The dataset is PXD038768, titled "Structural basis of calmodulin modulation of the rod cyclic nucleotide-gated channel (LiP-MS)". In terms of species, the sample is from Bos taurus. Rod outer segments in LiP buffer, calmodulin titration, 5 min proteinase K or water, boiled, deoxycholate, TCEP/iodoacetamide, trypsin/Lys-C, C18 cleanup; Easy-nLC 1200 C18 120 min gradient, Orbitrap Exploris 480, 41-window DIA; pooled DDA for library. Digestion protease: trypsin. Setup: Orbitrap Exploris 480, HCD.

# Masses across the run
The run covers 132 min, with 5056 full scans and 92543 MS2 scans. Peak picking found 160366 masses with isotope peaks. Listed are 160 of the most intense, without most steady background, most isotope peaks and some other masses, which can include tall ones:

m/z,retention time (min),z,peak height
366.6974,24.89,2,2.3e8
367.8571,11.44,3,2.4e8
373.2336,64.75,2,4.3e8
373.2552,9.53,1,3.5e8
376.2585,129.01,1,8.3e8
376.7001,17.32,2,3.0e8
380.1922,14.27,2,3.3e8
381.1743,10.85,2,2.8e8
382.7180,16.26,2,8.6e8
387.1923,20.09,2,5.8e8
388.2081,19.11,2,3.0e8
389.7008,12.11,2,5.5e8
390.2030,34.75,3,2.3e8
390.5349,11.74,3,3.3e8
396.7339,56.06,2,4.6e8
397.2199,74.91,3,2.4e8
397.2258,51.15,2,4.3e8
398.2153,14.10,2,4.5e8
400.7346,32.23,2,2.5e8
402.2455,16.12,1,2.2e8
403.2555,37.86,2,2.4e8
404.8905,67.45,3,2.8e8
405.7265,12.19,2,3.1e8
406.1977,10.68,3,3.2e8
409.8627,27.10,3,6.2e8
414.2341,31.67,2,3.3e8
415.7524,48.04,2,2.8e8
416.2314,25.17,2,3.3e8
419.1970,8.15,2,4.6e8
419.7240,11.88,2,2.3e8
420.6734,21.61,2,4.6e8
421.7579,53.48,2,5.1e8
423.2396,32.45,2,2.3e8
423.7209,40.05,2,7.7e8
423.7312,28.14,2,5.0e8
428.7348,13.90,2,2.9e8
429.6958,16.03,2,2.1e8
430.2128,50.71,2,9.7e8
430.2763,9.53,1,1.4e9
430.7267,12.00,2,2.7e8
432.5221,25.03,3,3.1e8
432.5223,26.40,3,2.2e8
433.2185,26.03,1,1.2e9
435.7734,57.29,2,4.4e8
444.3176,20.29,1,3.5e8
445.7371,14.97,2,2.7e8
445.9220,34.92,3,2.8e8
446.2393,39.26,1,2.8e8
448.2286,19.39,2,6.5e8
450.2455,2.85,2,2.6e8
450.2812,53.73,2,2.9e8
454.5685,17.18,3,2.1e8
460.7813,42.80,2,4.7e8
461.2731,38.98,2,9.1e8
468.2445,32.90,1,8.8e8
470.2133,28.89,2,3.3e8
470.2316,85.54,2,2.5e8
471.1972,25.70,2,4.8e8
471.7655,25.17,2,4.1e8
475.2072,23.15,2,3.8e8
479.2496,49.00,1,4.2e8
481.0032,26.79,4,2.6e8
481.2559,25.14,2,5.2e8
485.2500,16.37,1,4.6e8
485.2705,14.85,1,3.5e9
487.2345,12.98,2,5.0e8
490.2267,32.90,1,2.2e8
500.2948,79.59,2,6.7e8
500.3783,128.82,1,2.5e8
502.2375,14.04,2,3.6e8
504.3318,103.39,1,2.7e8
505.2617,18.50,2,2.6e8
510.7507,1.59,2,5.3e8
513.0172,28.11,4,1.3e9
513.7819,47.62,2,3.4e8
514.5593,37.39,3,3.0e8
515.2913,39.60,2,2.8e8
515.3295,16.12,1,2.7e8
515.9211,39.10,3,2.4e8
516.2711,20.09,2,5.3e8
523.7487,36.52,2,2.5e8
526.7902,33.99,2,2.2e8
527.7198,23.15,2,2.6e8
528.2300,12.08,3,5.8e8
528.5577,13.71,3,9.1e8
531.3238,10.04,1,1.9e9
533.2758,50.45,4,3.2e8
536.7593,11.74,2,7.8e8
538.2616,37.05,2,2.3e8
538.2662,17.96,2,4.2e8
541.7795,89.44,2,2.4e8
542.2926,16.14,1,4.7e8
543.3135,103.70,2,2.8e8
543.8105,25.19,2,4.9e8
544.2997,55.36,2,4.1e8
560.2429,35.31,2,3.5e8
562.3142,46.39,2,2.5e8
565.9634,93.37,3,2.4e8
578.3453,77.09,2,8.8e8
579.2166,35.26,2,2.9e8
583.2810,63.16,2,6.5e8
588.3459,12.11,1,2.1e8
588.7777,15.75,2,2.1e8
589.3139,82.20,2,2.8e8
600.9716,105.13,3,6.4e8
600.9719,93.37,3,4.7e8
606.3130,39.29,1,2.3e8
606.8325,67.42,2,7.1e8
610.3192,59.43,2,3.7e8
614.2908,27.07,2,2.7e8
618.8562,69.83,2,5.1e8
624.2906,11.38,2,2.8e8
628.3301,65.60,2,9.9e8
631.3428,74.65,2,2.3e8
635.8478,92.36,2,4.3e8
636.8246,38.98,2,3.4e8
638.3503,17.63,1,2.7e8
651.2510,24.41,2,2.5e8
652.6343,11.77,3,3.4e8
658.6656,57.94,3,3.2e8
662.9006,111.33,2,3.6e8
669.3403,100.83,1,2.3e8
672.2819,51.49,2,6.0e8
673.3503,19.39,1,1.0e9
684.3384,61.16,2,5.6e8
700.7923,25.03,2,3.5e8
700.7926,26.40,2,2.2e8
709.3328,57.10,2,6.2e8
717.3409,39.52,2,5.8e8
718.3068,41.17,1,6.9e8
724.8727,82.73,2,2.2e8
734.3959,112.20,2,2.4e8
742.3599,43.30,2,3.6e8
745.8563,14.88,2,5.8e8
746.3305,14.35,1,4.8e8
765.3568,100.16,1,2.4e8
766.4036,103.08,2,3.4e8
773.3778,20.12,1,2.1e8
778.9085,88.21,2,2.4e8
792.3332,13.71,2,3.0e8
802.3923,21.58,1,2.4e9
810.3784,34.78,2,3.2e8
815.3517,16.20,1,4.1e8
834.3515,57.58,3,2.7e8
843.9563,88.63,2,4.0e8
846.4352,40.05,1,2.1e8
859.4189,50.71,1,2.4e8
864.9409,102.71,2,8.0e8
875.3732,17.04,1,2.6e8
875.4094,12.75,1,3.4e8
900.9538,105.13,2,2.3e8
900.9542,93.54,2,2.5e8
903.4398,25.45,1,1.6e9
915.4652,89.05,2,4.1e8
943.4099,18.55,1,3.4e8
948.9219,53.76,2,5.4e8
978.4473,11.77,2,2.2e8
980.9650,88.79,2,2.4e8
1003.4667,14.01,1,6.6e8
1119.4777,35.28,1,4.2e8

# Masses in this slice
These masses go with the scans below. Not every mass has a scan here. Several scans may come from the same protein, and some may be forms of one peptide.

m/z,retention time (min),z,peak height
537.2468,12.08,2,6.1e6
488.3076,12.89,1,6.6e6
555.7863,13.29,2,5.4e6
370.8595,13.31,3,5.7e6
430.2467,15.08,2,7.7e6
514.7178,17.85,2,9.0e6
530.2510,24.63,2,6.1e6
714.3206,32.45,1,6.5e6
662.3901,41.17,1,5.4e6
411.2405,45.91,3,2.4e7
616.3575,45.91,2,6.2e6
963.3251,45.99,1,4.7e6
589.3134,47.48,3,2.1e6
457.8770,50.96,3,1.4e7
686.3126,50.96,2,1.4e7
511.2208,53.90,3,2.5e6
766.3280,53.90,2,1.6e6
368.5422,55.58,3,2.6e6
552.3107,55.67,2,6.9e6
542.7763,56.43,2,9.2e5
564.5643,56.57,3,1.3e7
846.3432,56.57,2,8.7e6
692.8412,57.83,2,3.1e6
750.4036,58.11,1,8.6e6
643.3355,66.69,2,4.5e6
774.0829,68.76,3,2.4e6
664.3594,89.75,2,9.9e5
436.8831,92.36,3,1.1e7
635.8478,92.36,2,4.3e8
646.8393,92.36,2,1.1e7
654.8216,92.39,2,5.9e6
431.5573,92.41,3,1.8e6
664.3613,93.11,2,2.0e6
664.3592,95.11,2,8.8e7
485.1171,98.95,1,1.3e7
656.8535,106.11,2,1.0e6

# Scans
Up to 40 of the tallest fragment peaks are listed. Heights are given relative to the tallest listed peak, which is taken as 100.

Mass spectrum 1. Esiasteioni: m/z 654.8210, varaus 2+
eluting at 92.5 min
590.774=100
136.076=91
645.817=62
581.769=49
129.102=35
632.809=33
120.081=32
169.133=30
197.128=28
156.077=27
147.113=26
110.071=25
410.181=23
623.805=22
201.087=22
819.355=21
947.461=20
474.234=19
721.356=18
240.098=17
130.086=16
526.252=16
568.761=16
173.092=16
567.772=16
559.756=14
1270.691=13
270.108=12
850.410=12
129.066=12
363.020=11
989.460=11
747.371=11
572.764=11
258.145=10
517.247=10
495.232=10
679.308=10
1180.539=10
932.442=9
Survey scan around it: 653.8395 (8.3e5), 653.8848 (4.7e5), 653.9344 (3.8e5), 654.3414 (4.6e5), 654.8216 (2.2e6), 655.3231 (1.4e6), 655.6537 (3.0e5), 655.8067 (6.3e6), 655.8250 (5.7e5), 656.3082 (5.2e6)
Matched peaks: 147.113 -> y1 +K | 197.128 -> b2 +PV | 819.355 -> b7 | 932.442 -> b8 +L | 129.102 -> y1-18 | 130.086 -> y1-17 | 258.145 -> y2-18 | 169.133 -> a2 | 645.817 -> precursor-18(2+)
Proposed sequence: PVINIEDLTEK and a calcium ion in place of two protons (+37.947 Da), position not fixed by the fragments, 40%; or none of these, 60%
Protein: Guanine nucleotide-binding protein G(T) subunit gamma-T1 (GNGT1, P02698), if the peptide is right

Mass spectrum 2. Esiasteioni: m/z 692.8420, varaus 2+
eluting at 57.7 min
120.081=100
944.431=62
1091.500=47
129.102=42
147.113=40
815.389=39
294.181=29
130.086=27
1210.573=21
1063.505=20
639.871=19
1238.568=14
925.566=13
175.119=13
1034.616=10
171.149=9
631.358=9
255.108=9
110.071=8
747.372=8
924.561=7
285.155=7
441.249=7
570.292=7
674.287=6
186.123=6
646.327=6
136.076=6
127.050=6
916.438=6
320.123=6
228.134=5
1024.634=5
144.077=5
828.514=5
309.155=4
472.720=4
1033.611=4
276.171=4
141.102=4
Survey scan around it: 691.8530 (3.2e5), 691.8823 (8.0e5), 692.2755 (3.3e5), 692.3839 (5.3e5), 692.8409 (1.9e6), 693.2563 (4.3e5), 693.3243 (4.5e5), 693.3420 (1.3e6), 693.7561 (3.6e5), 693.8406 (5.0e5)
Matched peaks: 147.113 -> y1 +K | 294.181 -> y2 +F | 441.249 -> y3 +F | 570.292 -> y4 +E | 815.389 -> b7 | 944.431 -> b8 +E | 472.720 -> b8(2+) | 1091.500 -> b9 +F | 1238.568 -> b10 +F | 129.102 -> y1-18 | 130.086 -> y1-17 | 276.171 -> y2-18 | 171.149 -> a2 | 916.438 -> a8 | 1063.505 -> a9 | 1210.573 -> a10 | 120.081 -> imm(F)
Proposed sequence: VVDRETDEFFK, 80%; or none of these, 20%
Protein: Na(+)/H(+) exchange regulatory cofactor NHE-RF1 (NHERF1, Q3SZK8), if the peptide is right

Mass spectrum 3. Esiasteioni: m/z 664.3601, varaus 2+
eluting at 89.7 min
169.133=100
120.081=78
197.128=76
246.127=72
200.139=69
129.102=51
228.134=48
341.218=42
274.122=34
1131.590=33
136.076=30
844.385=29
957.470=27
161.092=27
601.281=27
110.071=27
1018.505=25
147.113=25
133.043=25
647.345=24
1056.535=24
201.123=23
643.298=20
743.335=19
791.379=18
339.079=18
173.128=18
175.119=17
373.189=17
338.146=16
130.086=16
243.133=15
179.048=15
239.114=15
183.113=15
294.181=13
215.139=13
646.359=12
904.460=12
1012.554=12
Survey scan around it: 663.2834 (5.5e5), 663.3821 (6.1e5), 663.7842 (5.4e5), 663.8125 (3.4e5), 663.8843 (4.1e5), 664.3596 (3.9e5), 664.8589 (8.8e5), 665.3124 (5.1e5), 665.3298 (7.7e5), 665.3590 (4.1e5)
Matched peaks: 147.113 -> y1 +K | 791.379 -> y6 | 904.460 -> y7 +I | 1018.505 -> y8 +N | 1131.590 -> y9 +I | 197.128 -> b2 +PV | 129.102 -> y1-18 | 130.086 -> y1-17 | 169.133 -> a2 | 341.218 -> internal-INI
Proposed sequence: PVINIEDLTE[Carbamidomethyl]K, 25%; or PVINIED[Carbamidomethyl]LTEK, 25%; or PVINIE[Carbamidomethyl]DLTEK, 20%; or none of these, 30%
Positional isomers that this scan does not fully resolve.
Protein: Guanine nucleotide-binding protein G(T) subunit gamma-T1 (GNGT1, P02698), if the peptide is right

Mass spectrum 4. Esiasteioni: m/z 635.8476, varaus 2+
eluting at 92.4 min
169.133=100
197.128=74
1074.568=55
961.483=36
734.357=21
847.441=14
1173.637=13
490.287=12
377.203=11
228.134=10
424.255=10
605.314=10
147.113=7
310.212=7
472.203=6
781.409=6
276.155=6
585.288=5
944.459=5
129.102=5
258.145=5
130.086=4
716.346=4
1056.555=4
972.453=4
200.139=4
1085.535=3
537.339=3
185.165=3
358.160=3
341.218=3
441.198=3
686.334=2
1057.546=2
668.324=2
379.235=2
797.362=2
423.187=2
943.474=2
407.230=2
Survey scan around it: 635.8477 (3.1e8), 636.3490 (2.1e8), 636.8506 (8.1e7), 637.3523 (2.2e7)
Matched peaks: 147.113 -> y1 +K | 276.155 -> y2 +E | 377.203 -> y3 +T | 490.287 -> y4 +L | 605.314 -> y5 +D | 734.357 -> y6 +E | 847.441 -> y7 +I | 961.483 -> y8 +N | 1074.568 -> y9 +I | 1173.637 -> y10 +V | 197.128 -> b2 +PV | 310.212 -> b3 +I | 424.255 -> b4 +N | 537.339 -> b5 +I | 781.409 -> b7 +ED | 129.102 -> y1-18 | 130.086 -> y1-17 | 258.145 -> y2-18 | 716.346 -> y6-18 | 943.474 -> y8-18 | 944.459 -> y8-17 | 1056.555 -> y9-18 | 1057.546 -> y9-17 | 407.230 -> b4-17 | 169.133 -> a2 | 200.139 -> internal-IN-28 | 228.134 -> internal-IN | 341.218 -> internal-INI | 358.160 -> internal-IED | 472.203 -> internal-NIED
Proposed sequence: PVINIEDLTEK, 99%
Protein: Guanine nucleotide-binding protein G(T) subunit gamma-T1 (GNGT1, P02698)

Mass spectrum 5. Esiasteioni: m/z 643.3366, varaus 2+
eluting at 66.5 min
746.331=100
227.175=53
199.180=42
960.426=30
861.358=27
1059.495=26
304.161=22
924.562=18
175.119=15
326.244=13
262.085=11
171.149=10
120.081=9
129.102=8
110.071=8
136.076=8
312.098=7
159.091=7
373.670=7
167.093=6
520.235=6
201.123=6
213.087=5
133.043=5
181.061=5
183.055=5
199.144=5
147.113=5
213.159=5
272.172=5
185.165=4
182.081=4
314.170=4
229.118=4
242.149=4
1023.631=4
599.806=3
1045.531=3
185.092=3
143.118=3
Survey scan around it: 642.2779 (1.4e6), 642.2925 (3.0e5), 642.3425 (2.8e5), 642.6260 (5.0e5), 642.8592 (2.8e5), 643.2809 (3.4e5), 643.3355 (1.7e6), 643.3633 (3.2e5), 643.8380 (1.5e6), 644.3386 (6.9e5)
Matched peaks: 175.119 -> y1 +R | 304.161 -> y2 +E | 520.235 -> y4 +TD | 746.331 -> y6 +PE | 373.670 -> y6(2+) | 861.358 -> y7 +D | 960.426 -> y8 +V | 1059.495 -> y9 +V | 227.175 -> b2 +LL | 326.244 -> b3 +V | 199.180 -> a2 | 171.149 -> internal-VV-28 | 185.092 -> internal-DP-28 | 185.165 -> internal-LV-28 | 199.144 -> internal-VV | 213.087 -> internal-DP | 213.159 -> internal-LV | 314.170 -> internal-VVD
Proposed sequence: LLVVDPETDER, 99%
Protein: Na(+)/H(+) exchange regulatory cofactor NHE-RF1 (NHERF1, Q3SZK8)

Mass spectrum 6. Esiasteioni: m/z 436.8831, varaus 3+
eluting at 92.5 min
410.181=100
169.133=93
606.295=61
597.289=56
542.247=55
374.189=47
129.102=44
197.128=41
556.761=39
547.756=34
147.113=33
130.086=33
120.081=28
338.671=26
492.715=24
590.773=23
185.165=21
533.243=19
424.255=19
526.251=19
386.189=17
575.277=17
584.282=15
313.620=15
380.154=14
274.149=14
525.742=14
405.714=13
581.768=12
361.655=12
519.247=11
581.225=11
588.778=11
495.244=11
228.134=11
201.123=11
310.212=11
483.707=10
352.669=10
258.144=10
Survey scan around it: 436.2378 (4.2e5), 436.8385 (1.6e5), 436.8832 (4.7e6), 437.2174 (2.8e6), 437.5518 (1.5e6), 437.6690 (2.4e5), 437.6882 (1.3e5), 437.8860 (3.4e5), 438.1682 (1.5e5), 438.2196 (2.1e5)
Compared with scan 4, the neutral mass is about 37.95 Da heavier. Shared peaks include that scan's b2, b3, b4 and y1.
Matched peaks: 147.113 -> y1 +K | 556.761 -> y9(2+) | 606.295 -> y10(2+) +V | 197.128 -> b2 +PV | 310.212 -> b3 +I | 424.255 -> b4 +N | 129.102 -> y1-18 | 130.086 -> y1-17 | 258.144 -> y2-18 | 547.756 -> y9-18(2+) | 597.289 -> y10-18(2+) | 169.133 -> a2 | 228.134 -> internal-IN
Proposed sequence: PVINIEDLTEK with a calcium ion in place of two protons (+37.947 Da); the site is not settled, 90%
Protein: Guanine nucleotide-binding protein G(T) subunit gamma-T1 (GNGT1, P02698)

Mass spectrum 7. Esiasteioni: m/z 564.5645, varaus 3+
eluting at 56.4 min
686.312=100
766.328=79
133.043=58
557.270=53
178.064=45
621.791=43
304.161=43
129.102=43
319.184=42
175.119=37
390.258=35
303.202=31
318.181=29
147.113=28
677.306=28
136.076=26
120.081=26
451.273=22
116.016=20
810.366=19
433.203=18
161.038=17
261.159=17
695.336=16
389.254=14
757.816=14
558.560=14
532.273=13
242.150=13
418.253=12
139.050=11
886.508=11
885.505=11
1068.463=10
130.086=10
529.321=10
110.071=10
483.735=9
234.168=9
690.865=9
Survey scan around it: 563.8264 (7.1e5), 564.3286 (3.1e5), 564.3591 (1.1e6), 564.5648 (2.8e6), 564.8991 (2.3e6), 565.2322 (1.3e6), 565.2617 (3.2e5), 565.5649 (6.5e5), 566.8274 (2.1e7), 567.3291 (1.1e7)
Matched peaks: 175.119 -> y1 +R | 304.161 -> y2 +E | 433.203 -> y3 +E | 532.273 -> y4 +V | 695.336 -> y5 +Y | 810.366 -> y6 +D | 483.735 -> y7(2+) +R | 557.270 -> y8(2+) +F | 621.791 -> y9(2+) +E | 686.312 -> y10(2+) +E | 766.328 -> y11(2+) +C[Carbamidomethyl] | 677.306 -> y10-18(2+) | 757.816 -> y11-17(2+) | 133.043 -> a1 | 558.560 -> precursor-18(3+) | 120.081 -> imm(F) | 136.076 -> imm(Y)
Proposed sequence: C[Carbamidomethyl]C[Carbamidomethyl]EEFRDYVEER, 99%
Protein: Guanine nucleotide-binding protein G(T) subunit gamma-T1 (GNGT1, P02698)

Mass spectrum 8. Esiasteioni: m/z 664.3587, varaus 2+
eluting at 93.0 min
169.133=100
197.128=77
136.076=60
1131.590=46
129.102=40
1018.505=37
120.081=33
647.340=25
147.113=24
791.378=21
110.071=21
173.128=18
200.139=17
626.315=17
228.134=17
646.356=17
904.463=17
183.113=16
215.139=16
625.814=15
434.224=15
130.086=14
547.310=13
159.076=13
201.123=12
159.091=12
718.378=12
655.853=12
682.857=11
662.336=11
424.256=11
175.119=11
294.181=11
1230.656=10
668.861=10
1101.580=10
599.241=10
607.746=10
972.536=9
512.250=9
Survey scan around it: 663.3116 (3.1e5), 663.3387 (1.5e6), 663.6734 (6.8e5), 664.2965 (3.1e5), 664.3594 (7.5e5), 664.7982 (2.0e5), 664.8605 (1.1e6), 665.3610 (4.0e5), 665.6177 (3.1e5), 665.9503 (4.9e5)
Compared with scan 4, the neutral mass is about 57.02 Da heavier. Shared peaks include that scan's b2, b4 and y1. Moved by the same mass: scan 4's y3 to 434.224, y4 to 547.310, y5 to 662.336, y6 to 791.378, y7 to 904.463.
Matched peaks: 147.113 -> y1 +K | 434.224 -> y3 +TE[Carbamidomethyl] | 547.310 -> y4 +L | 662.336 -> y5 +D | 791.378 -> y6 +E | 904.463 -> y7 +I | 1018.505 -> y8 +N | 1131.590 -> y9 +I | 1230.656 -> y10 +V | 197.128 -> b2 +PV | 424.256 -> b4 +IN | 129.102 -> y1-18 | 130.086 -> y1-17 | 169.133 -> a2 | 200.139 -> internal-IN-28 | 215.139 -> internal-LT | 228.134 -> internal-IN
Proposed sequence: PVINIEDLTE[Carbamidomethyl]K, 75%; or none of these, 25%
Protein: Guanine nucleotide-binding protein G(T) subunit gamma-T1 (GNGT1, P02698), if the peptide is right

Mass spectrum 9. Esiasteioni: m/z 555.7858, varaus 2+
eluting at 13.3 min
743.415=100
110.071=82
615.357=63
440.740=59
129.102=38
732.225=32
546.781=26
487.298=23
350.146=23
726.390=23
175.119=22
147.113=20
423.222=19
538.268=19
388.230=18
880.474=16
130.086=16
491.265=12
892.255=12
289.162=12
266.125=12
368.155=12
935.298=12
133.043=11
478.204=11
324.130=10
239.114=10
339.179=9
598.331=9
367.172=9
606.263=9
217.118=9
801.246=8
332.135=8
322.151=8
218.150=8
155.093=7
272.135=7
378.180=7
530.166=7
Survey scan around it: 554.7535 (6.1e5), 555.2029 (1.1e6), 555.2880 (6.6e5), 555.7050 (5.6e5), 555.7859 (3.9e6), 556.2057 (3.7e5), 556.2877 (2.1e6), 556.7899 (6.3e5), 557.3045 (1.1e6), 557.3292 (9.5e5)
Matched peaks: 175.119 -> y1 +R | 289.162 -> y2 +N | 388.230 -> y3 +V | 487.298 -> y4 +V | 615.357 -> y5 +Q | 743.415 -> y6 +Q | 880.474 -> y7 +H | 440.740 -> y7(2+) | 491.265 -> y8(2+) +T | 368.155 -> b3 +ETH | 272.135 -> y2-17 | 598.331 -> y5-17 | 726.390 -> y6-17 | 350.146 -> b3-18 | 478.204 -> b4-18 | 606.263 -> b5-18 | 546.781 -> precursor-18(2+) | 239.114 -> internal-TH | 266.125 -> internal-HQ | 367.172 -> internal-THQ | 110.071 -> imm(H)
Proposed sequence: ETHQQVVNR, 99%
Protein: Na(+)/H(+) exchange regulatory cofactor NHE-RF1 (NHERF1, Q3SZK8)

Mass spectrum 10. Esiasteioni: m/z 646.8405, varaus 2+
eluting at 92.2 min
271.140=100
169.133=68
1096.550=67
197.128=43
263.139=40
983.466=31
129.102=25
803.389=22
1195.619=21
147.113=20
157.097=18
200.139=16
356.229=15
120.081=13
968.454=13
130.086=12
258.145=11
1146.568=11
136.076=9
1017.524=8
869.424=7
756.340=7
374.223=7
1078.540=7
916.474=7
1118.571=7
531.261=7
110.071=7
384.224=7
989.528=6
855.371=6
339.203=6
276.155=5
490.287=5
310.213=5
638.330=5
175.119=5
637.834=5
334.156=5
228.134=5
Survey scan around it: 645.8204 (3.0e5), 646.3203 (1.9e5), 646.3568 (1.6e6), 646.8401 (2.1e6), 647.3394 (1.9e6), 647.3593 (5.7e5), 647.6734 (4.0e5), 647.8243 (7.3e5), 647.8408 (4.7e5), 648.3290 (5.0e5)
Relative to scan 4, the neutral mass is about 21.99 Da heavier. The peaks in common include that scan's b2, b3, y1, y2 and y4. Shifted by that mass: scan 4's b7 to 803.389, y6 to 756.340, y7 to 869.424, y8 to 983.466, y9 to 1096.550.
Matched peaks: 147.113 -> y1 +K | 276.155 -> y2 +E | 490.287 -> y4 +LT | 756.340 -> y6 +ED[Cation:Na] | 869.424 -> y7 +I | 983.466 -> y8 +N | 1096.550 -> y9 +I | 1195.619 -> y10 +V | 197.128 -> b2 +PV | 310.213 -> b3 +I | 803.389 -> b7 | 916.474 -> b8 +L | 1017.524 -> b9 +T | 1146.568 -> b10 +E | 129.102 -> y1-18 | 130.086 -> y1-17 | 258.145 -> y2-18 | 1078.540 -> y9-18 | 169.133 -> a2 | 989.528 -> a9 | 1118.571 -> a10 | 637.834 -> precursor-18(2+) | 638.330 -> precursor-17(2+) | 200.139 -> internal-IN-28 | 228.134 -> internal-IN
Proposed sequence: PVINIEDLTEK with a sodium ion in place of a proton (+21.982 Da) (unlocalised), 90%
Protein: Guanine nucleotide-binding protein G(T) subunit gamma-T1 (GNGT1, P02698)

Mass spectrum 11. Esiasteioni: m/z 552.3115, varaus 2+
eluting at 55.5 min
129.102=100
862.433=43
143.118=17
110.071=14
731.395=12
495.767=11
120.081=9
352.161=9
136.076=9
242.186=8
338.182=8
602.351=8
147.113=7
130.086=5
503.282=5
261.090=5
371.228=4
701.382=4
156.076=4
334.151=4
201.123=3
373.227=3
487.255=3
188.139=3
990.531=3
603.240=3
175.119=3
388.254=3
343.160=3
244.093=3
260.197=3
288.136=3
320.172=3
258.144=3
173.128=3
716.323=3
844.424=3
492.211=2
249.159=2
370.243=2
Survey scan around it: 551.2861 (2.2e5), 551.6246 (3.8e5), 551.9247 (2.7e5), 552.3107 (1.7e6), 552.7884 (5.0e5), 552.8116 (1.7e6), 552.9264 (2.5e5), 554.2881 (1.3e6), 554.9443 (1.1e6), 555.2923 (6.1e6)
Matched peaks: 147.113 -> y1 +K | 260.197 -> y2 +L | 388.254 -> y3 +Q | 503.282 -> y4 +D | 602.351 -> y5 +V | 731.395 -> y6 +E | 862.433 -> y7 +M | 990.531 -> y8 +K | 495.767 -> y8(2+) | 242.186 -> b2 +LK | 373.227 -> b3 +M | 844.424 -> b7 | 129.102 -> y1-18 | 130.086 -> y1-17 | 370.243 -> y3-18 | 371.228 -> y3-17 | 487.255 -> y8-17(2+) | 343.160 -> internal-VDQ
Proposed sequence: LKMEVDQLK, 99%
Protein: Guanine nucleotide-binding protein G(T) subunit gamma-T1 (GNGT1, P02698)

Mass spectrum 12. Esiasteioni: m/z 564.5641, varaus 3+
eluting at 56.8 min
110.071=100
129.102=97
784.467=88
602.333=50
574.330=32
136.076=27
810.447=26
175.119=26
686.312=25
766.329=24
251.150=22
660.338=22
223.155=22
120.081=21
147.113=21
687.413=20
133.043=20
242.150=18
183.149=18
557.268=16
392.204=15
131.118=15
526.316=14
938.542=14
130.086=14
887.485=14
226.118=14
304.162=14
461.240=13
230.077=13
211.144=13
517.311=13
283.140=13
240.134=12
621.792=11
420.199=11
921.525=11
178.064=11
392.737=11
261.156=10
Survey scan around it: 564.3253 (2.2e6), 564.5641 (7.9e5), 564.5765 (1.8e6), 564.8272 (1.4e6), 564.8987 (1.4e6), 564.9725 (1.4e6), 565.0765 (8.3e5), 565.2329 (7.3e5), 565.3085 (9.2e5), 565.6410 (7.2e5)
The same precursor as scan 7 and at about the same time. Recurring here: that scan's y1, y2, y8(2+), y9(2+), y10(2+) and y11(2+).
Matched peaks: 175.119 -> y1 +R | 304.162 -> y2 +E | 557.268 -> y8(2+) | 621.792 -> y9(2+) +E | 686.312 -> y10(2+) +E | 766.329 -> y11(2+) +C[Carbamidomethyl] | 133.043 -> a1 | 120.081 -> imm(F) | 136.076 -> imm(Y)
Proposed sequence: C[Carbamidomethyl]C[Carbamidomethyl]EEFRDYVEER, 99%
Protein: Guanine nucleotide-binding protein G(T) subunit gamma-T1 (GNGT1, P02698)
Probable second peptide in the scan: QVRPVTEKLPANHPLLTGQR/4 at m/z 564.33, with 574.330 -> y5 | 687.413 -> y6 | 784.467 -> y7 | 810.447 -> b7 | 921.525 -> y8 | 938.542 -> b8

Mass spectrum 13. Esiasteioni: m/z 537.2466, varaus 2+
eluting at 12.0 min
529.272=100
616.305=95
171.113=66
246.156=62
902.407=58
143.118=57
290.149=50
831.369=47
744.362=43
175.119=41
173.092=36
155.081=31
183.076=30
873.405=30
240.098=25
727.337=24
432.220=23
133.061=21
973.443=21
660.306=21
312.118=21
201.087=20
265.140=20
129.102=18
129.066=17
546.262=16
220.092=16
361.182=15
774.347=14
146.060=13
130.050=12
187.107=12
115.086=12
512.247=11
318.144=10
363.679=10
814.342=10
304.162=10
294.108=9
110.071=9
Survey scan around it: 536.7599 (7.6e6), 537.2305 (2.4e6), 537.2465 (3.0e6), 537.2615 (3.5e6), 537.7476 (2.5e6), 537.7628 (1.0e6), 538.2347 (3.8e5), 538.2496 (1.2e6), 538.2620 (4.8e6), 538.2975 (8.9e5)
Matched peaks: 175.119 -> y1 +R | 304.162 -> y2 +E | 432.220 -> y3 +Q | 529.272 -> y4 +P | 265.140 -> y4(2+) | 616.305 -> y5 +S | 744.362 -> y6 +Q | 873.405 -> y7 +E | 201.087 -> b2 +EA | 512.247 -> y4-17 | 727.337 -> y6-17 | 363.679 -> y6-18(2+) | 183.076 -> b2-18 | 312.118 -> b3-18 | 173.092 -> a2
Proposed sequence: EAEQSPQER, 99%
Protein: Na(+)/H(+) exchange regulatory cofactor NHE-RF1 (NHERF1, Q3SZK8)

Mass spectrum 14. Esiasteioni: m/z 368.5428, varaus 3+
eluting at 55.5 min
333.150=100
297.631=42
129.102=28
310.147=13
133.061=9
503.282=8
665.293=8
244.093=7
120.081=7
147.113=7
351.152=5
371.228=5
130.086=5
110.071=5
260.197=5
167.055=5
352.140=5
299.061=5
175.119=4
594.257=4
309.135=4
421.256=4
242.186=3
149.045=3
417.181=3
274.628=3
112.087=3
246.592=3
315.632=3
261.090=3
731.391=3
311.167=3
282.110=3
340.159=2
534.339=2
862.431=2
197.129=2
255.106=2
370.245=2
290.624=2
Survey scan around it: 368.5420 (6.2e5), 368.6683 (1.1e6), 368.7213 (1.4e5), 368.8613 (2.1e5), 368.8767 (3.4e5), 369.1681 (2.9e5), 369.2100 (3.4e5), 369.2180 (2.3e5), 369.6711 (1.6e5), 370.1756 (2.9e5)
The same neutral mass as scan 11, at another charge and at about the same time. The peaks in common include scan 11's b2, y1, y2, y4, y6 and y7.
Matched peaks: 147.113 -> y1 +K | 260.197 -> y2 +L | 503.282 -> y4 +DQ | 731.391 -> y6 +EV | 862.431 -> y7 +M | 242.186 -> b2 +LK | 129.102 -> y1-18 | 130.086 -> y1-17 | 370.245 -> y3-18 | 371.228 -> y3-17
Proposed sequence: LKMEVDQLK, 90%
Protein: Guanine nucleotide-binding protein G(T) subunit gamma-T1 (GNGT1, P02698)

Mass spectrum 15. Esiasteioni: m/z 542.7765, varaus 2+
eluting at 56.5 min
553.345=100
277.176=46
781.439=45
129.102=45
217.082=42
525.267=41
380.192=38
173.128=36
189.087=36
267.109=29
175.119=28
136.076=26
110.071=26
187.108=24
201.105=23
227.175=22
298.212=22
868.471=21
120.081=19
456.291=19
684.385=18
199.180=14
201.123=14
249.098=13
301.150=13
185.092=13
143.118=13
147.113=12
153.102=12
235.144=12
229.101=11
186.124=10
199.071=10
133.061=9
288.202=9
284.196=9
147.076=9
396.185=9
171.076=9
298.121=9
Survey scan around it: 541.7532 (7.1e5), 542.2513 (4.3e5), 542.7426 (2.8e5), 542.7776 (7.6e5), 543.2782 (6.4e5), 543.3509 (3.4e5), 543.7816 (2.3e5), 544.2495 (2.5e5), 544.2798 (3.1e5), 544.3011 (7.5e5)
Matched peaks: 175.119 -> y1 +R | 456.291 -> y4 +PLA | 553.345 -> y5 +P | 277.176 -> y5(2+) | 684.385 -> y6 +M | 781.439 -> y7 +P | 868.471 -> y8 +S | 217.082 -> b2 +SE | 199.071 -> b2-18 | 189.087 -> a2
Proposed sequence: SESPMPPLAR, 99%
Protein: Na(+)/H(+) exchange regulatory cofactor NHE-RF1 (NHERF1, Q3SZK8)

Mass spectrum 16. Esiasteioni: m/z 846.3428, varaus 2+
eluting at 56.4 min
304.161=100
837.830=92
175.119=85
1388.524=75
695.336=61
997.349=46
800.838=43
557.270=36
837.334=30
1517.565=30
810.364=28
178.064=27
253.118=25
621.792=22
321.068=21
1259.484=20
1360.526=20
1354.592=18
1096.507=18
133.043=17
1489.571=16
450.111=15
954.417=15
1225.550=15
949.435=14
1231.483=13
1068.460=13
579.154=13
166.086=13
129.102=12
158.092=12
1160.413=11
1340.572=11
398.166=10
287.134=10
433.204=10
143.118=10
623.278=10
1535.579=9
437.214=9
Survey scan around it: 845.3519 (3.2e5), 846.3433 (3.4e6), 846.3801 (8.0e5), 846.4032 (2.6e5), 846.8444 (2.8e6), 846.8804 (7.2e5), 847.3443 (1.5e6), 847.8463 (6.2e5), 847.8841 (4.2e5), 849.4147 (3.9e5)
The same neutral mass as scan 12, at another charge and at about the same time. The peaks in common include that scan's y1, y2, y8(2+) and y9(2+).
Matched peaks: 175.119 -> y1 +R | 304.161 -> y2 +E | 433.204 -> y3 +E | 695.336 -> y5 +YV | 810.364 -> y6 +D | 557.270 -> y8(2+) +FR | 621.792 -> y9(2+) +E | 321.068 -> b2 +C[Carbamidomethyl]C[Carbamidomethyl] | 450.111 -> b3 +E | 579.154 -> b4 +E | 997.349 -> b7 +FRD | 1160.413 -> b8 +Y | 1259.484 -> b9 +V | 1388.524 -> b10 +E | 1517.565 -> b11 +E | 158.092 -> y1-17 | 287.134 -> y2-17 | 949.435 -> y7-17 | 1096.507 -> y8-17 | 1225.550 -> y9-17 | 1354.592 -> y10-17 | 133.043 -> a1 | 1231.483 -> a9 | 1360.526 -> a10 | 1489.571 -> a11 | 837.334 -> precursor-18(2+) | 837.830 -> precursor-17(2+)
Proposed sequence: C[Carbamidomethyl]C[Carbamidomethyl]EEFRDYVEER, 99%
Protein: Guanine nucleotide-binding protein G(T) subunit gamma-T1 (GNGT1, P02698)

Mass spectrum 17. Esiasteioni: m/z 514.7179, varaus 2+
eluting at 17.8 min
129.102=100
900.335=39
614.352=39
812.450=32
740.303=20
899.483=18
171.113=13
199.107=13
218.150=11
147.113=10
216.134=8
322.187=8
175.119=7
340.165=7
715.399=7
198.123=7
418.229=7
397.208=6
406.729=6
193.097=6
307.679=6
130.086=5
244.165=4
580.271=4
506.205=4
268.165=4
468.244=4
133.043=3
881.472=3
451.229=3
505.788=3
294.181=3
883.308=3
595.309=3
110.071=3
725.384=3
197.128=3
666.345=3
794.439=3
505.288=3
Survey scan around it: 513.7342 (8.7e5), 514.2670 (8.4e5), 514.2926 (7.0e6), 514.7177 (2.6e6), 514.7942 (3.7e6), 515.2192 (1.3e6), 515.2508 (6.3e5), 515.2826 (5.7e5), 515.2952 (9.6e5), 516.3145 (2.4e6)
Matched peaks: 175.119 -> y1 +R | 322.187 -> y2 +F | 451.229 -> y3 +E | 580.271 -> y4 +E | 740.303 -> y5 +C[Carbamidomethyl] | 900.335 -> y6 +C[Carbamidomethyl] | 883.308 -> y6-17 | 506.205 -> precursor-17(2+) | 133.043 -> imm(C(cam))
Proposed sequence: KC[Carbamidomethyl]C[Carbamidomethyl]EEFR, 99%
Protein: Guanine nucleotide-binding protein G(T) subunit gamma-T1 (GNGT1, P02698)

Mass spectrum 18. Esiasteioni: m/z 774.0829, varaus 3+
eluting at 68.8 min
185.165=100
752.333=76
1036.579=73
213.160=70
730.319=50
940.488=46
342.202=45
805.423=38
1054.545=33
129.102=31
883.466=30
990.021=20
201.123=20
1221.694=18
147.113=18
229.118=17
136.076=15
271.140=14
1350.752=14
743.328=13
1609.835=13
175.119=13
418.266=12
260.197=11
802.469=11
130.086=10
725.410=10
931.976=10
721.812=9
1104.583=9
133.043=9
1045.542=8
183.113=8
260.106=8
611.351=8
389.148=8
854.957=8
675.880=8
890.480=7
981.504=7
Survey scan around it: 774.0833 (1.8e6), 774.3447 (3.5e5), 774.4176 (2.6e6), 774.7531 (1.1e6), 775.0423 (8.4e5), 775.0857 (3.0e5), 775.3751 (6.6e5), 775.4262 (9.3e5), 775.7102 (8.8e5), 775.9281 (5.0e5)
Matched peaks: 147.113 -> y1 +K | 260.197 -> y2 +I | 418.266 -> y4 +SA | 802.469 -> y8 | 1036.579 -> y10 +PH | 1221.694 -> y12 +GK | 611.351 -> y12(2+) | 725.410 -> y14(2+) +VE | 1609.835 -> y15 +C[Carbamidomethyl] | 805.423 -> y15(2+) | 854.957 -> y16(2+) +V | 883.466 -> y17(2+) +G | 940.488 -> y18(2+) +N | 990.021 -> y19(2+) +V | 1054.545 -> y20(2+) +E | 213.160 -> b2 +IV | 342.202 -> b3 +E | 129.102 -> y1-18 | 130.086 -> y1-17 | 201.123 -> y4-17(2+) | 931.976 -> y18-17(2+) | 981.504 -> y19-17(2+) | 1045.542 -> y20-18(2+) | 185.165 -> a2 | 229.118 -> internal-VE | 260.106 -> internal-VC[Carbamidomethyl] | 271.140 -> internal-VNG | 389.148 -> internal-C[Carbamidomethyl]VE | 133.043 -> imm(C(cam))
Proposed sequence: IVEVNGVC[Carbamidomethyl]VEGKPHGEVVSAIK, 99%
Protein: Na(+)/H(+) exchange regulatory cofactor NHE-RF1 (NHERF1, Q3SZK8)

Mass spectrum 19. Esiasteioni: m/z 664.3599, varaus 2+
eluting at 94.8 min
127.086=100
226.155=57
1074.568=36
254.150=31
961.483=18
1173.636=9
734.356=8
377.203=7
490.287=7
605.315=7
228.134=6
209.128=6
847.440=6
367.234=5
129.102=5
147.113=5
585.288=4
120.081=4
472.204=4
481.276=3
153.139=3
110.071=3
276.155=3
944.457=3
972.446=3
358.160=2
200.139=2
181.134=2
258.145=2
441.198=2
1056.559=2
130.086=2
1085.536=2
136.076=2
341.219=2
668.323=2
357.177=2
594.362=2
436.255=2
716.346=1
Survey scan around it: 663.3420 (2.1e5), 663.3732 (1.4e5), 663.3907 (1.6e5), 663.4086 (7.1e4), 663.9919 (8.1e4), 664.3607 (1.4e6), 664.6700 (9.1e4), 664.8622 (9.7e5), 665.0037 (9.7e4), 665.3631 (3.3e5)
Relative to scan 4, this peptide measures about 57.02 Da heavier. The peaks in common include scan 4's y3, y4, y5, y6, y7, y8, y9 and y10. Moved by the same mass: that scan's b2 to 254.150, b3 to 367.234, b4 to 481.276, b5 to 594.362.
Matched peaks: 147.113 -> y1 +K | 276.155 -> y2 +E | 377.203 -> y3 +T | 490.287 -> y4 +L | 605.315 -> y5 +D | 734.356 -> y6 +E | 847.440 -> y7 +I | 961.483 -> y8 +N | 1074.568 -> y9 +I | 1173.636 -> y10 +V | 254.150 -> b2 +[Carbamidomethyl]-PV | 367.234 -> b3 +I | 481.276 -> b4 +N | 594.362 -> b5 +I | 129.102 -> y1-18 | 130.086 -> y1-17 | 258.145 -> y2-18 | 716.346 -> y6-18 | 944.457 -> y8-17 | 1056.559 -> y9-18 | 127.086 -> a1 | 226.155 -> a2 | 200.139 -> internal-IN-28 | 228.134 -> internal-IN | 341.219 -> internal-INI | 357.177 -> internal-NIE | 358.160 -> internal-IED | 472.204 -> internal-NIED
Proposed sequence: [Carbamidomethyl]-PVINIEDLTEK, 80%; or none of these, 20%
Protein: Guanine nucleotide-binding protein G(T) subunit gamma-T1 (GNGT1, P02698), if the peptide is right

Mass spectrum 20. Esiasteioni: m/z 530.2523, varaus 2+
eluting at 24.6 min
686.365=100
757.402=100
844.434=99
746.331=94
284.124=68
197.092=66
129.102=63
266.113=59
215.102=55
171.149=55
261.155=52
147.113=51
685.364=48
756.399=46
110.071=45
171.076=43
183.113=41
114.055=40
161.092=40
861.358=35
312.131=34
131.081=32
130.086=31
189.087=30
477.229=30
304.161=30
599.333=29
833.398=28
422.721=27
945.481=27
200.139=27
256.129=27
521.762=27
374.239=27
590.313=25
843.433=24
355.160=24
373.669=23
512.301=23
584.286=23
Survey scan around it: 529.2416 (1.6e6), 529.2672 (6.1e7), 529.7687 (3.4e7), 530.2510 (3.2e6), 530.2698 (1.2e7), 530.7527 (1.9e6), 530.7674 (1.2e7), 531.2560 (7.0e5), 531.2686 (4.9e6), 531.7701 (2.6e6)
Against scan 5, the neutral mass is about 226.17 Da lighter. Recurring here: that scan's y2, y6, y6(2+) and y7.
Matched peaks: 304.161 -> y2 +ER | 746.331 -> y6 | 373.669 -> y6(2+) | 861.358 -> y7 +D | 171.149 -> a2
Proposed sequence: VVDPETDER, 65%; or none of these, 35%
Protein: Na(+)/H(+) exchange regulatory cofactor NHE-RF1 (NHERF1, Q3SZK8), if the peptide is right

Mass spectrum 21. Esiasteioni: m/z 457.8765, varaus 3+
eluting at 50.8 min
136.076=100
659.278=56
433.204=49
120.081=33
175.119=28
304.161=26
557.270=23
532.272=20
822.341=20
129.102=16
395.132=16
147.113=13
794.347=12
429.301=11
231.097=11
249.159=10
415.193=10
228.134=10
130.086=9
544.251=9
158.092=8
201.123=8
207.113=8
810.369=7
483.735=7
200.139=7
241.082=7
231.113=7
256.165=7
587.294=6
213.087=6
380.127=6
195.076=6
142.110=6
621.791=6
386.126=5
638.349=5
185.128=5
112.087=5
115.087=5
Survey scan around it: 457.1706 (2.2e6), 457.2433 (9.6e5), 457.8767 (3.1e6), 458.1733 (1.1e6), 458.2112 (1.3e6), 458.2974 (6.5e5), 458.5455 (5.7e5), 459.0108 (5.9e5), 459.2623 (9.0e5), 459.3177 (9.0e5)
Compared with scan 12, the neutral mass is about 320.06 Da lighter. The peaks in common include that scan's y1, y2, y8(2+) and y9(2+).
Matched peaks: 175.119 -> y1 +R | 304.161 -> y2 +E | 433.204 -> y3 +E | 532.272 -> y4 +V | 810.369 -> y6 +DY | 483.735 -> y7(2+) +R | 557.270 -> y8(2+) +F | 621.791 -> y9(2+) +E | 158.092 -> y1-17 | 415.193 -> y3-18 | 241.082 -> b2-18 | 544.251 -> b4-18 | 659.278 -> b5-18 | 822.341 -> b6-18 | 231.097 -> a2 | 112.087 -> imm(R-17) | 120.081 -> imm(F) | 136.076 -> imm(Y)
Proposed sequence: EEFRDYVEER, 99%
Protein: Guanine nucleotide-binding protein G(T) subunit gamma-T1 (GNGT1, P02698)

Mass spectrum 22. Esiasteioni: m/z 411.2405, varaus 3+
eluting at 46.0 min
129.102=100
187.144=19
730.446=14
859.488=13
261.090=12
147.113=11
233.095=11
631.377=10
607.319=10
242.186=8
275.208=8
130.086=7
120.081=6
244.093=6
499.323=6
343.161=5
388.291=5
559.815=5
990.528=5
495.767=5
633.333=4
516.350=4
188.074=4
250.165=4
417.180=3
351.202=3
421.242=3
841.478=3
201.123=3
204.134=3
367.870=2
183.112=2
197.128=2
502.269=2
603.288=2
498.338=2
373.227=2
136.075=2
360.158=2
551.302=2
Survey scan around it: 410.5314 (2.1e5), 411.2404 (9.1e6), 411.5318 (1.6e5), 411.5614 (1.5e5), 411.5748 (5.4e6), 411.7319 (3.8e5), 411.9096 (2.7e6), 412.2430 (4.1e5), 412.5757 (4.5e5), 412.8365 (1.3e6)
Against scan 11, this peptide measures about 128.09 Da heavier. The peaks in common include scan 11's b2, b3 and y1. Moved by the same mass: that scan's y2 to 388.291 (y3 here), y3 to 516.350 (y4 here), y4 to 631.377 (y5 here), y5 to 730.446 (y6 here), y6 to 859.488 (y7 here).
Matched peaks: 147.113 -> y1 +K | 275.208 -> y2 +K | 388.291 -> y3 +L | 516.350 -> y4 +Q | 631.377 -> y5 +D | 730.446 -> y6 +V | 859.488 -> y7 +E | 990.528 -> y8 +M | 495.767 -> y8(2+) | 559.815 -> y9(2+) +K | 242.186 -> b2 +LK | 373.227 -> b3 +M | 502.269 -> b4 +E | 129.102 -> y1-18 | 130.086 -> y1-17 | 498.338 -> y4-18 | 499.323 -> y4-17 | 250.165 -> y4-17(2+) | 841.478 -> y7-18 | 421.242 -> y7-18(2+) | 551.302 -> y9-17(2+) | 343.161 -> internal-VDQ | 360.158 -> internal-MEV
Proposed sequence: LKMEVDQLKK, 99%
Protein: Guanine nucleotide-binding protein G(T) subunit gamma-T1 (GNGT1, P02698)

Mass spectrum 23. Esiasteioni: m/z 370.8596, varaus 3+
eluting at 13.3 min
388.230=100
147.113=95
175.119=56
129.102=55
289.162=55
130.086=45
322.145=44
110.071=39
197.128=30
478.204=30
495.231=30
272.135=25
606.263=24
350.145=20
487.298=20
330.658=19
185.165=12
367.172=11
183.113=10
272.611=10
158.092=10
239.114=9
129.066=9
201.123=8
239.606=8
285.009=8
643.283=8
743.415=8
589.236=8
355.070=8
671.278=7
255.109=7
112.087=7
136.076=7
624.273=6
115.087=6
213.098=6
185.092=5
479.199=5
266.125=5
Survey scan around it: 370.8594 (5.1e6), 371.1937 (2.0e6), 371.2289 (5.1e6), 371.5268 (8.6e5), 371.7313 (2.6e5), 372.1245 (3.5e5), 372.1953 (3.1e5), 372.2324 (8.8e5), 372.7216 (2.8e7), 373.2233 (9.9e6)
Same neutral mass as scan 9, in a different charge state and at about the same time. The peaks in common include scan 9's y1, y2, y3, y4 and y6.
Matched peaks: 175.119 -> y1 +R | 289.162 -> y2 +N | 388.230 -> y3 +V | 487.298 -> y4 +V | 743.415 -> y6 +QQ | 624.273 -> b5 | 158.092 -> y1-17 | 272.135 -> y2-17 | 350.145 -> b3-18 | 478.204 -> b4-18 | 239.606 -> b4-18(2+) | 606.263 -> b5-18 | 239.114 -> internal-TH | 266.125 -> internal-HQ | 367.172 -> internal-THQ | 495.231 -> internal-THQQ | 110.071 -> imm(H) | 112.087 -> imm(R-17)
Proposed sequence: ETHQQVVNR, 99%
Protein: Na(+)/H(+) exchange regulatory cofactor NHE-RF1 (NHERF1, Q3SZK8)

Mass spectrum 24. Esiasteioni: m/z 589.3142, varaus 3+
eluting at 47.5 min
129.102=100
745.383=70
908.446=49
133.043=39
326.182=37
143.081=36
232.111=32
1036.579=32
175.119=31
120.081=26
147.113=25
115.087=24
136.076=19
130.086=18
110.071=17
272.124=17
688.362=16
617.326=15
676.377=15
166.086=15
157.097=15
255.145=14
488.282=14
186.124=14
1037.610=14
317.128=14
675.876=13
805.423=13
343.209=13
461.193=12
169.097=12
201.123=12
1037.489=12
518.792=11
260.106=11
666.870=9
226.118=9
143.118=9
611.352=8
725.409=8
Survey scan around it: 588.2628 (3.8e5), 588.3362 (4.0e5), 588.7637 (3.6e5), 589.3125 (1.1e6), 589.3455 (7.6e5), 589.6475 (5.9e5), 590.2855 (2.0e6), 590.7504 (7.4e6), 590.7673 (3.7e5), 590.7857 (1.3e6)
Against scan 18, the neutral mass is about 554.31 Da lighter. The peaks in common include scan 18's y1, y10, y12(2+), y14(2+) and y15(2+).
Matched peaks: 147.113 -> y1 +K | 1036.579 -> y10 | 518.792 -> y10(2+) | 611.352 -> y12(2+) +GK | 675.876 -> y13(2+) +E | 725.409 -> y14(2+) +V | 805.423 -> y15(2+) +C[Carbamidomethyl] | 157.097 -> b2 +GV | 317.128 -> b3 +C[Carbamidomethyl] | 130.086 -> y1-17 | 201.123 -> y4-17(2+) | 666.870 -> y13-18(2+) | 129.102 -> a2 | 110.071 -> imm(H) | 133.043 -> imm(C(cam)) | 676.377 -> y13(2+) iso1
Proposed sequence: GVC[Carbamidomethyl]VEGKPHGEVVSAIK, 90%
Protein: Na(+)/H(+) exchange regulatory cofactor NHE-RF1 (NHERF1, Q3SZK8)

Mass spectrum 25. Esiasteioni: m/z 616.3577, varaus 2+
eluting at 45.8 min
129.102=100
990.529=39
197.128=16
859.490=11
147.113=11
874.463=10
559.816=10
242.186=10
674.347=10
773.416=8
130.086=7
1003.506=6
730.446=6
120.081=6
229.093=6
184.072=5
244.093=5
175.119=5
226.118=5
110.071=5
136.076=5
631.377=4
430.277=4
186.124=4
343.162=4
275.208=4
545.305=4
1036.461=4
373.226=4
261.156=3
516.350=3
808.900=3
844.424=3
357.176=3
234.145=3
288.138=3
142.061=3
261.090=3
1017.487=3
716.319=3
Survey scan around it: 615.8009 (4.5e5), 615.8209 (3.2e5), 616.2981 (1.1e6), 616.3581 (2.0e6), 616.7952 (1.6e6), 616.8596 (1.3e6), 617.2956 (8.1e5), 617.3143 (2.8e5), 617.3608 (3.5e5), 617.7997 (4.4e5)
Same neutral mass as scan 22, at another charge and at about the same time. The peaks in common include that scan's y1, y2, y4, y5, y6, y7, y8 and y9(2+).
Matched peaks: 147.113 -> y1 +K | 275.208 -> y2 +K | 516.350 -> y4 +QL | 631.377 -> y5 +D | 730.446 -> y6 +V | 859.490 -> y7 +E | 990.529 -> y8 +M | 559.816 -> y9(2+) +K | 242.186 -> b2 +LK | 373.226 -> b3 +M | 844.424 -> b7 | 129.102 -> y1-18 | 130.086 -> y1-17 | 343.162 -> internal-VDQ | 357.176 -> internal-DQL
Proposed sequence: LKMEVDQLKK, 99%
Protein: Guanine nucleotide-binding protein G(T) subunit gamma-T1 (GNGT1, P02698)

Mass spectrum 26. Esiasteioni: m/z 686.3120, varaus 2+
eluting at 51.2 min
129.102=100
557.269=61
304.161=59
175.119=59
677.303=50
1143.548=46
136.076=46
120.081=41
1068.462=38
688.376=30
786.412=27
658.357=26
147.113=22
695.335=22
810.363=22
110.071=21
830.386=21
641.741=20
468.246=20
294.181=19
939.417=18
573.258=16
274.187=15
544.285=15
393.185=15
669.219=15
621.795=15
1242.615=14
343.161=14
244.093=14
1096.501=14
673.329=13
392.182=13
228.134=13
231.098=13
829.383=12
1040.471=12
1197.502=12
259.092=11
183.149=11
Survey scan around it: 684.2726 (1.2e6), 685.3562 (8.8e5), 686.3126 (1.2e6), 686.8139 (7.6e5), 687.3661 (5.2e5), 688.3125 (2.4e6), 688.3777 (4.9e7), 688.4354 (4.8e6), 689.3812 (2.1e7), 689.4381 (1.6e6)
Same neutral mass as scan 21, in a different charge state and at about the same time. The peaks in common include that scan's y1, y2, y6, y8(2+) and y9(2+).
Matched peaks: 175.119 -> y1 +R | 304.161 -> y2 +E | 695.335 -> y5 +YVE | 810.363 -> y6 +D | 557.269 -> y8(2+) +FR | 621.795 -> y9(2+) +E | 259.092 -> b2 +EE | 939.417 -> b7 | 1068.462 -> b8 +E | 1197.502 -> b9 +E | 1096.501 -> y8-17 | 231.098 -> a2 | 1040.471 -> a8 | 677.303 -> precursor-18(2+) | 392.182 -> internal-YVE | 120.081 -> imm(F) | 136.076 -> imm(Y)
Proposed sequence: EEFRDYVEER, 99%
Protein: Guanine nucleotide-binding protein G(T) subunit gamma-T1 (GNGT1, P02698)

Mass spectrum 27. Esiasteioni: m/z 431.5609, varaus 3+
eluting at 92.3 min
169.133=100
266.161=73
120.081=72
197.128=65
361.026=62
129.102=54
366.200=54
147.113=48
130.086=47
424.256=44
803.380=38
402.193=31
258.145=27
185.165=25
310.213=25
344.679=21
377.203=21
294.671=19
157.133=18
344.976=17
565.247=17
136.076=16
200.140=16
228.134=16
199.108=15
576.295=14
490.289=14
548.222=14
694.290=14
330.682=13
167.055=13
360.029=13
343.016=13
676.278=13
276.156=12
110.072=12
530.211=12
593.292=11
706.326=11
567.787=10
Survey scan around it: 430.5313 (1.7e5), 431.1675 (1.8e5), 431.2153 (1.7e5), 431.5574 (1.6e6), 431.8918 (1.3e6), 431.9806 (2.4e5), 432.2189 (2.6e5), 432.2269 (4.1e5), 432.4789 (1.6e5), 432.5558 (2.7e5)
Same neutral mass as scan 10, at another charge and at about the same time. A modification may sit on another residue here, which would move the fragments between the two sites. The peaks in common include scan 10's b2, b3, y1, y2 and y4.
Matched peaks: 147.113 -> y1 +K | 276.156 -> y2 +E | 377.203 -> y3 +T | 490.289 -> y4 +L | 197.128 -> b2 +PV | 310.213 -> b3 +I | 424.256 -> b4 +N | 129.102 -> y1-18 | 130.086 -> y1-17 | 258.145 -> y2-18 | 169.133 -> a2
Proposed sequence: PVINIEDLTEK with a sodium ion in place of a proton (+21.982 Da) (unlocalised), 90%
Protein: Guanine nucleotide-binding protein G(T) subunit gamma-T1 (GNGT1, P02698)

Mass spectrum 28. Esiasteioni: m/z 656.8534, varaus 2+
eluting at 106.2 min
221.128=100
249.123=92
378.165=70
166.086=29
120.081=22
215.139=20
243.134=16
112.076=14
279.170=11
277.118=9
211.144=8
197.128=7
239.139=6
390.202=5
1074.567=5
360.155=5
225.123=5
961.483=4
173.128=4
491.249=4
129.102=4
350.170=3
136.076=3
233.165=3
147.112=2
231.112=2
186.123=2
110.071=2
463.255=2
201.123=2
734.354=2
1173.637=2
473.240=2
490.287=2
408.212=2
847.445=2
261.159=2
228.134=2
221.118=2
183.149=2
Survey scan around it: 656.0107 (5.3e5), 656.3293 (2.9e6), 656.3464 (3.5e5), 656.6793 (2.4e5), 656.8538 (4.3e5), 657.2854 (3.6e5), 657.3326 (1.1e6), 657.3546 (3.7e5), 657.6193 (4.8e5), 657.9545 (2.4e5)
Against scan 4, this peptide measures about 42.01 Da heavier. Recurring here: that scan's y1, y4, y6, y7, y8, y9 and y10. Shifted by that mass: scan 4's b2 to 239.139.
Matched peaks: 147.112 -> y1 +K | 490.287 -> y4 +LTE | 734.354 -> y6 +ED | 847.445 -> y7 +I | 961.483 -> y8 +N | 1074.567 -> y9 +I | 1173.637 -> y10 +V | 239.139 -> b2 +[Acetyl]-PV | 129.102 -> y1-18 | 221.128 -> b2-18 | 112.076 -> a1 | 211.144 -> a2
Proposed sequence: [Acetyl]-PVINIEDLTEK, 99%
Protein: Guanine nucleotide-binding protein G(T) subunit gamma-T1 (GNGT1, P02698)

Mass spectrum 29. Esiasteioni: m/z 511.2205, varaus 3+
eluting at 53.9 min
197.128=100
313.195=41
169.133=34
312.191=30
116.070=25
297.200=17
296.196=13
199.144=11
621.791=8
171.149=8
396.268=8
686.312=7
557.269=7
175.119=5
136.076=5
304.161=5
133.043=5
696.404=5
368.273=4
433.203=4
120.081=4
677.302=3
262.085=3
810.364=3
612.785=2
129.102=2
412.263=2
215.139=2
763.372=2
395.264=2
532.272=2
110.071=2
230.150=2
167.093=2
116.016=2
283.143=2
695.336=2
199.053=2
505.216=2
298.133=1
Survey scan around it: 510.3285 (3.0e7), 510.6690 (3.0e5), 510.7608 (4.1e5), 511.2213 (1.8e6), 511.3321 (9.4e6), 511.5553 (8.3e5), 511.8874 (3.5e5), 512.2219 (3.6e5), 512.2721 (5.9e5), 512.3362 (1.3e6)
Relative to scan 26, the neutral mass is about 160.03 Da heavier. Shared peaks include that scan's y1, y2, y5, y6, y8(2+) and y9(2+).
Matched peaks: 175.119 -> y1 +R | 304.161 -> y2 +E | 433.203 -> y3 +E | 532.272 -> y4 +V | 695.336 -> y5 +Y | 810.364 -> y6 +D | 557.269 -> y8(2+) +FR | 621.791 -> y9(2+) +E | 686.312 -> y10(2+) +E | 612.785 -> y9-18(2+) | 677.302 -> y10-18(2+) | 133.043 -> a1 | 262.085 -> a2 | 505.216 -> precursor-18(3+) | 120.081 -> imm(F) | 136.076 -> imm(Y)
Proposed sequence: C[Carbamidomethyl]EEFRDYVEER, 99%
Protein: Guanine nucleotide-binding protein G(T) subunit gamma-T1 (GNGT1, P02698)

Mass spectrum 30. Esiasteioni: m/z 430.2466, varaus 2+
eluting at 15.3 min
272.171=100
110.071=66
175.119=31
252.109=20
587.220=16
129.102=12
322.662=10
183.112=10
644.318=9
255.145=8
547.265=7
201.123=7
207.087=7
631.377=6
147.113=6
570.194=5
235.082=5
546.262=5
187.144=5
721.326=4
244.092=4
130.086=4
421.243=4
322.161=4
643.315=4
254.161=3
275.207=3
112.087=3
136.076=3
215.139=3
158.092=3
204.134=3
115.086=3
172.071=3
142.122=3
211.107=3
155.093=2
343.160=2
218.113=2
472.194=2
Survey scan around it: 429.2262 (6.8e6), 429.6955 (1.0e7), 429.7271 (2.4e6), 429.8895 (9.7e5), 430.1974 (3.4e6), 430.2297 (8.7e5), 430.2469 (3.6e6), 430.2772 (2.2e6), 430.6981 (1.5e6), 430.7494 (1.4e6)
Compared with scan 22, this peptide measures about 372.22 Da lighter. Recurring here: that scan's y1, y2 and y5.
Matched peaks: 147.113 -> y1 +K | 275.207 -> y2 +K | 631.377 -> y5 +DQL | 129.102 -> y1-18 | 130.086 -> y1-17 | 211.107 -> b2-18 | 201.123 -> a2 | 421.243 -> precursor-18(2+)
Proposed sequence: EVDQLKK, 70%; or none of these, 30%
Protein: Guanine nucleotide-binding protein G(T) subunit gamma-T1 (GNGT1, P02698), if the peptide is right

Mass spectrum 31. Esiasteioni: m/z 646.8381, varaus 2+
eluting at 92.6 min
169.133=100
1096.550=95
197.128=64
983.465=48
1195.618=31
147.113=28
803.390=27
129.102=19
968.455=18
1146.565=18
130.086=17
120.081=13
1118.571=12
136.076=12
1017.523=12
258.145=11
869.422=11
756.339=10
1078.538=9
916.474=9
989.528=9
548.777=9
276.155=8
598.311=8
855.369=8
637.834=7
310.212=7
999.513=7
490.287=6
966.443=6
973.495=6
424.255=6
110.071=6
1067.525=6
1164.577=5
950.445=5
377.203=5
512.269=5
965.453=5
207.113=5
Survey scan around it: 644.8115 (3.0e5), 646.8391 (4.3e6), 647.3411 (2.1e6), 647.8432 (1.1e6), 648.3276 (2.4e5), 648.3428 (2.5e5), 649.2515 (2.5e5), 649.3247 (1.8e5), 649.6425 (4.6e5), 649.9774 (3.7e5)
The same neutral mass as scan 27, at another charge and at about the same time. The peaks in common include that scan's b2, b3, b4, y1, y2, y3 and y4.
Matched peaks: 147.113 -> y1 +K | 276.155 -> y2 +E | 377.203 -> y3 +T | 490.287 -> y4 +L | 756.339 -> y6 +E[Cation:Na]D | 869.422 -> y7 +I | 983.465 -> y8 +N | 1096.550 -> y9 +I | 548.777 -> y9(2+) | 1195.618 -> y10 +V | 598.311 -> y10(2+) | 197.128 -> b2 +PV | 310.212 -> b3 +I | 424.255 -> b4 +N | 803.390 -> b7 +IE[Cation:Na]D | 916.474 -> b8 +L | 1017.523 -> b9 +T | 1146.565 -> b10 +E | 129.102 -> y1-18 | 130.086 -> y1-17 | 258.145 -> y2-18 | 965.453 -> y8-18 | 966.443 -> y8-17 | 1078.538 -> y9-18 | 999.513 -> b9-18 | 169.133 -> a2 | 989.528 -> a9 | 1118.571 -> a10 | 637.834 -> precursor-18(2+)
Proposed sequence: PVINIEDLTEK + a sodium ion in place of a proton (+21.982 Da) (site open), 90%
Protein: Guanine nucleotide-binding protein G(T) subunit gamma-T1 (GNGT1, P02698)

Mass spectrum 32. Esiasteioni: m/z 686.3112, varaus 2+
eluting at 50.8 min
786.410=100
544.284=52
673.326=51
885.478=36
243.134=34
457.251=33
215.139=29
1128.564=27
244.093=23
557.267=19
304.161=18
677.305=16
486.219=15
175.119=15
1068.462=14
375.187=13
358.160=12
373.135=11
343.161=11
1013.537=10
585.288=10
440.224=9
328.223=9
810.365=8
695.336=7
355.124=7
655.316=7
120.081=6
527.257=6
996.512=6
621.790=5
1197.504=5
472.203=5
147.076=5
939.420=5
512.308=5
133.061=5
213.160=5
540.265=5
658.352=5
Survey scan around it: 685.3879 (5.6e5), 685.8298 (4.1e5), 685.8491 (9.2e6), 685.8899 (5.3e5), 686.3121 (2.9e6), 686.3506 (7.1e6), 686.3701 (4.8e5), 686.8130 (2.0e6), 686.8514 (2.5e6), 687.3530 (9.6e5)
Same neutral mass as scan 21, in a different charge state and at about the same time. Recurring here: that scan's y1, y2, y6, y8(2+) and y9(2+).
Matched peaks: 175.119 -> y1 +R | 304.161 -> y2 +E | 695.336 -> y5 +YVE | 810.365 -> y6 +D | 557.267 -> y8(2+) +FR | 621.790 -> y9(2+) +E | 939.420 -> b7 | 1068.462 -> b8 +E | 1197.504 -> b9 +E | 677.305 -> precursor-18(2+) | 120.081 -> imm(F)
Proposed sequence: EEFRDYVEER, 99%
Protein: Guanine nucleotide-binding protein G(T) subunit gamma-T1 (GNGT1, P02698)

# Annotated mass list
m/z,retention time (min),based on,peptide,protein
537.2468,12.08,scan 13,EAEQSPQER,NHERF1
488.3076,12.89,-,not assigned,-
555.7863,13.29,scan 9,ETHQQVVNR,NHERF1
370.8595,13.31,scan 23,ETHQQVVNR,NHERF1
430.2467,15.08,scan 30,EVDQLKK (uncertain),"GNGT1, if the peptide is right"
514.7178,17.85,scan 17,KC[Carbamidomethyl]C[Carbamidomethyl]EEFR,GNGT1
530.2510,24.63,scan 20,VVDPETDER (uncertain),"NHERF1, if the peptide is right"
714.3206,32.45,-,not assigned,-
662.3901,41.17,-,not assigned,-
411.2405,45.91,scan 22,LKMEVDQLKK,GNGT1
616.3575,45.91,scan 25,LKMEVDQLKK,GNGT1
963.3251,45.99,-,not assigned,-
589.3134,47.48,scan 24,GVC[Carbamidomethyl]VEGKPHGEVVSAIK,NHERF1
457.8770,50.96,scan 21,EEFRDYVEER,GNGT1
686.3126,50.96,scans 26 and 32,EEFRDYVEER,GNGT1
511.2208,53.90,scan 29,C[Carbamidomethyl]EEFRDYVEER,GNGT1
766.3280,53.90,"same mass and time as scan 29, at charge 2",C[Carbamidomethyl]EEFRDYVEER,GNGT1
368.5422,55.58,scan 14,LKMEVDQLK,GNGT1
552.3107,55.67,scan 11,LKMEVDQLK,GNGT1
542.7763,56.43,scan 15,SESPMPPLAR,NHERF1
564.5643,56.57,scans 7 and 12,C[Carbamidomethyl]C[Carbamidomethyl]EEFRDYVEER,GNGT1
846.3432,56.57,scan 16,C[Carbamidomethyl]C[Carbamidomethyl]EEFRDYVEER,GNGT1
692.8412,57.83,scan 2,VVDRETDEFFK (uncertain),"NHERF1, if the peptide is right"
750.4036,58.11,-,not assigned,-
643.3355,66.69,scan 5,LLVVDPETDER,NHERF1
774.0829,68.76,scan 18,IVEVNGVC[Carbamidomethyl]VEGKPHGEVVSAIK,NHERF1
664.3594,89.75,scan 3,PVINIEDLTE[Carbamidomethyl]K (only a guess),"GNGT1, if the peptide is right"
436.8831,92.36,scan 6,PVINIEDLTEK with a calcium ion in place of two protons (+37.947 Da) (unlocalised),GNGT1
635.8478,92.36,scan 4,PVINIEDLTEK,GNGT1
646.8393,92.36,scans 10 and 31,PVINIEDLTEK with a sodium ion in place of a proton (+21.982 Da); the site is not settled,GNGT1
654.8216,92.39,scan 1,PVINIEDLTEK + a calcium ion in place of two protons (+37.947 Da) (site open) (only a guess),"GNGT1, if the peptide is right"
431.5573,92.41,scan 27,"PVINIEDLTEK plus a sodium ion in place of a proton (+21.982 Da), site not determined",GNGT1
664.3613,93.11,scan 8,PVINIEDLTE[Carbamidomethyl]K (uncertain),"GNGT1, if the peptide is right"
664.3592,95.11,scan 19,[Carbamidomethyl]-PVINIEDLTEK (uncertain),"GNGT1, if the peptide is right"
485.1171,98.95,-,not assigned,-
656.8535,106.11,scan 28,[Acetyl]-PVINIEDLTEK,GNGT1

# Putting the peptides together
- Scans 4, 6, 7, 10, 11, 12, 14, 16, 17, 21, 22, 25, 26, 27, 28, 29, 31 and 32: 7 peptides of Guanine nucleotide-binding protein G(T) subunit gamma-T1 (GNGT1, P02698). These scans cover residues 2-12, 15-24 and 35-47 of its 74 residues. Scans 1, 3, 8, 19 and 30 may belong here too.
- Scans 5, 9, 13, 15, 18, 23 and 24: 6 peptides of Na(+)/H(+) exchange regulatory cofactor NHE-RF1 (NHERF1, Q3SZK8). These scans cover residues 70-78, 88-98, 147-155, 207-228 and 286-295 of its 368 residues. Scans 2 and 20 may belong here too.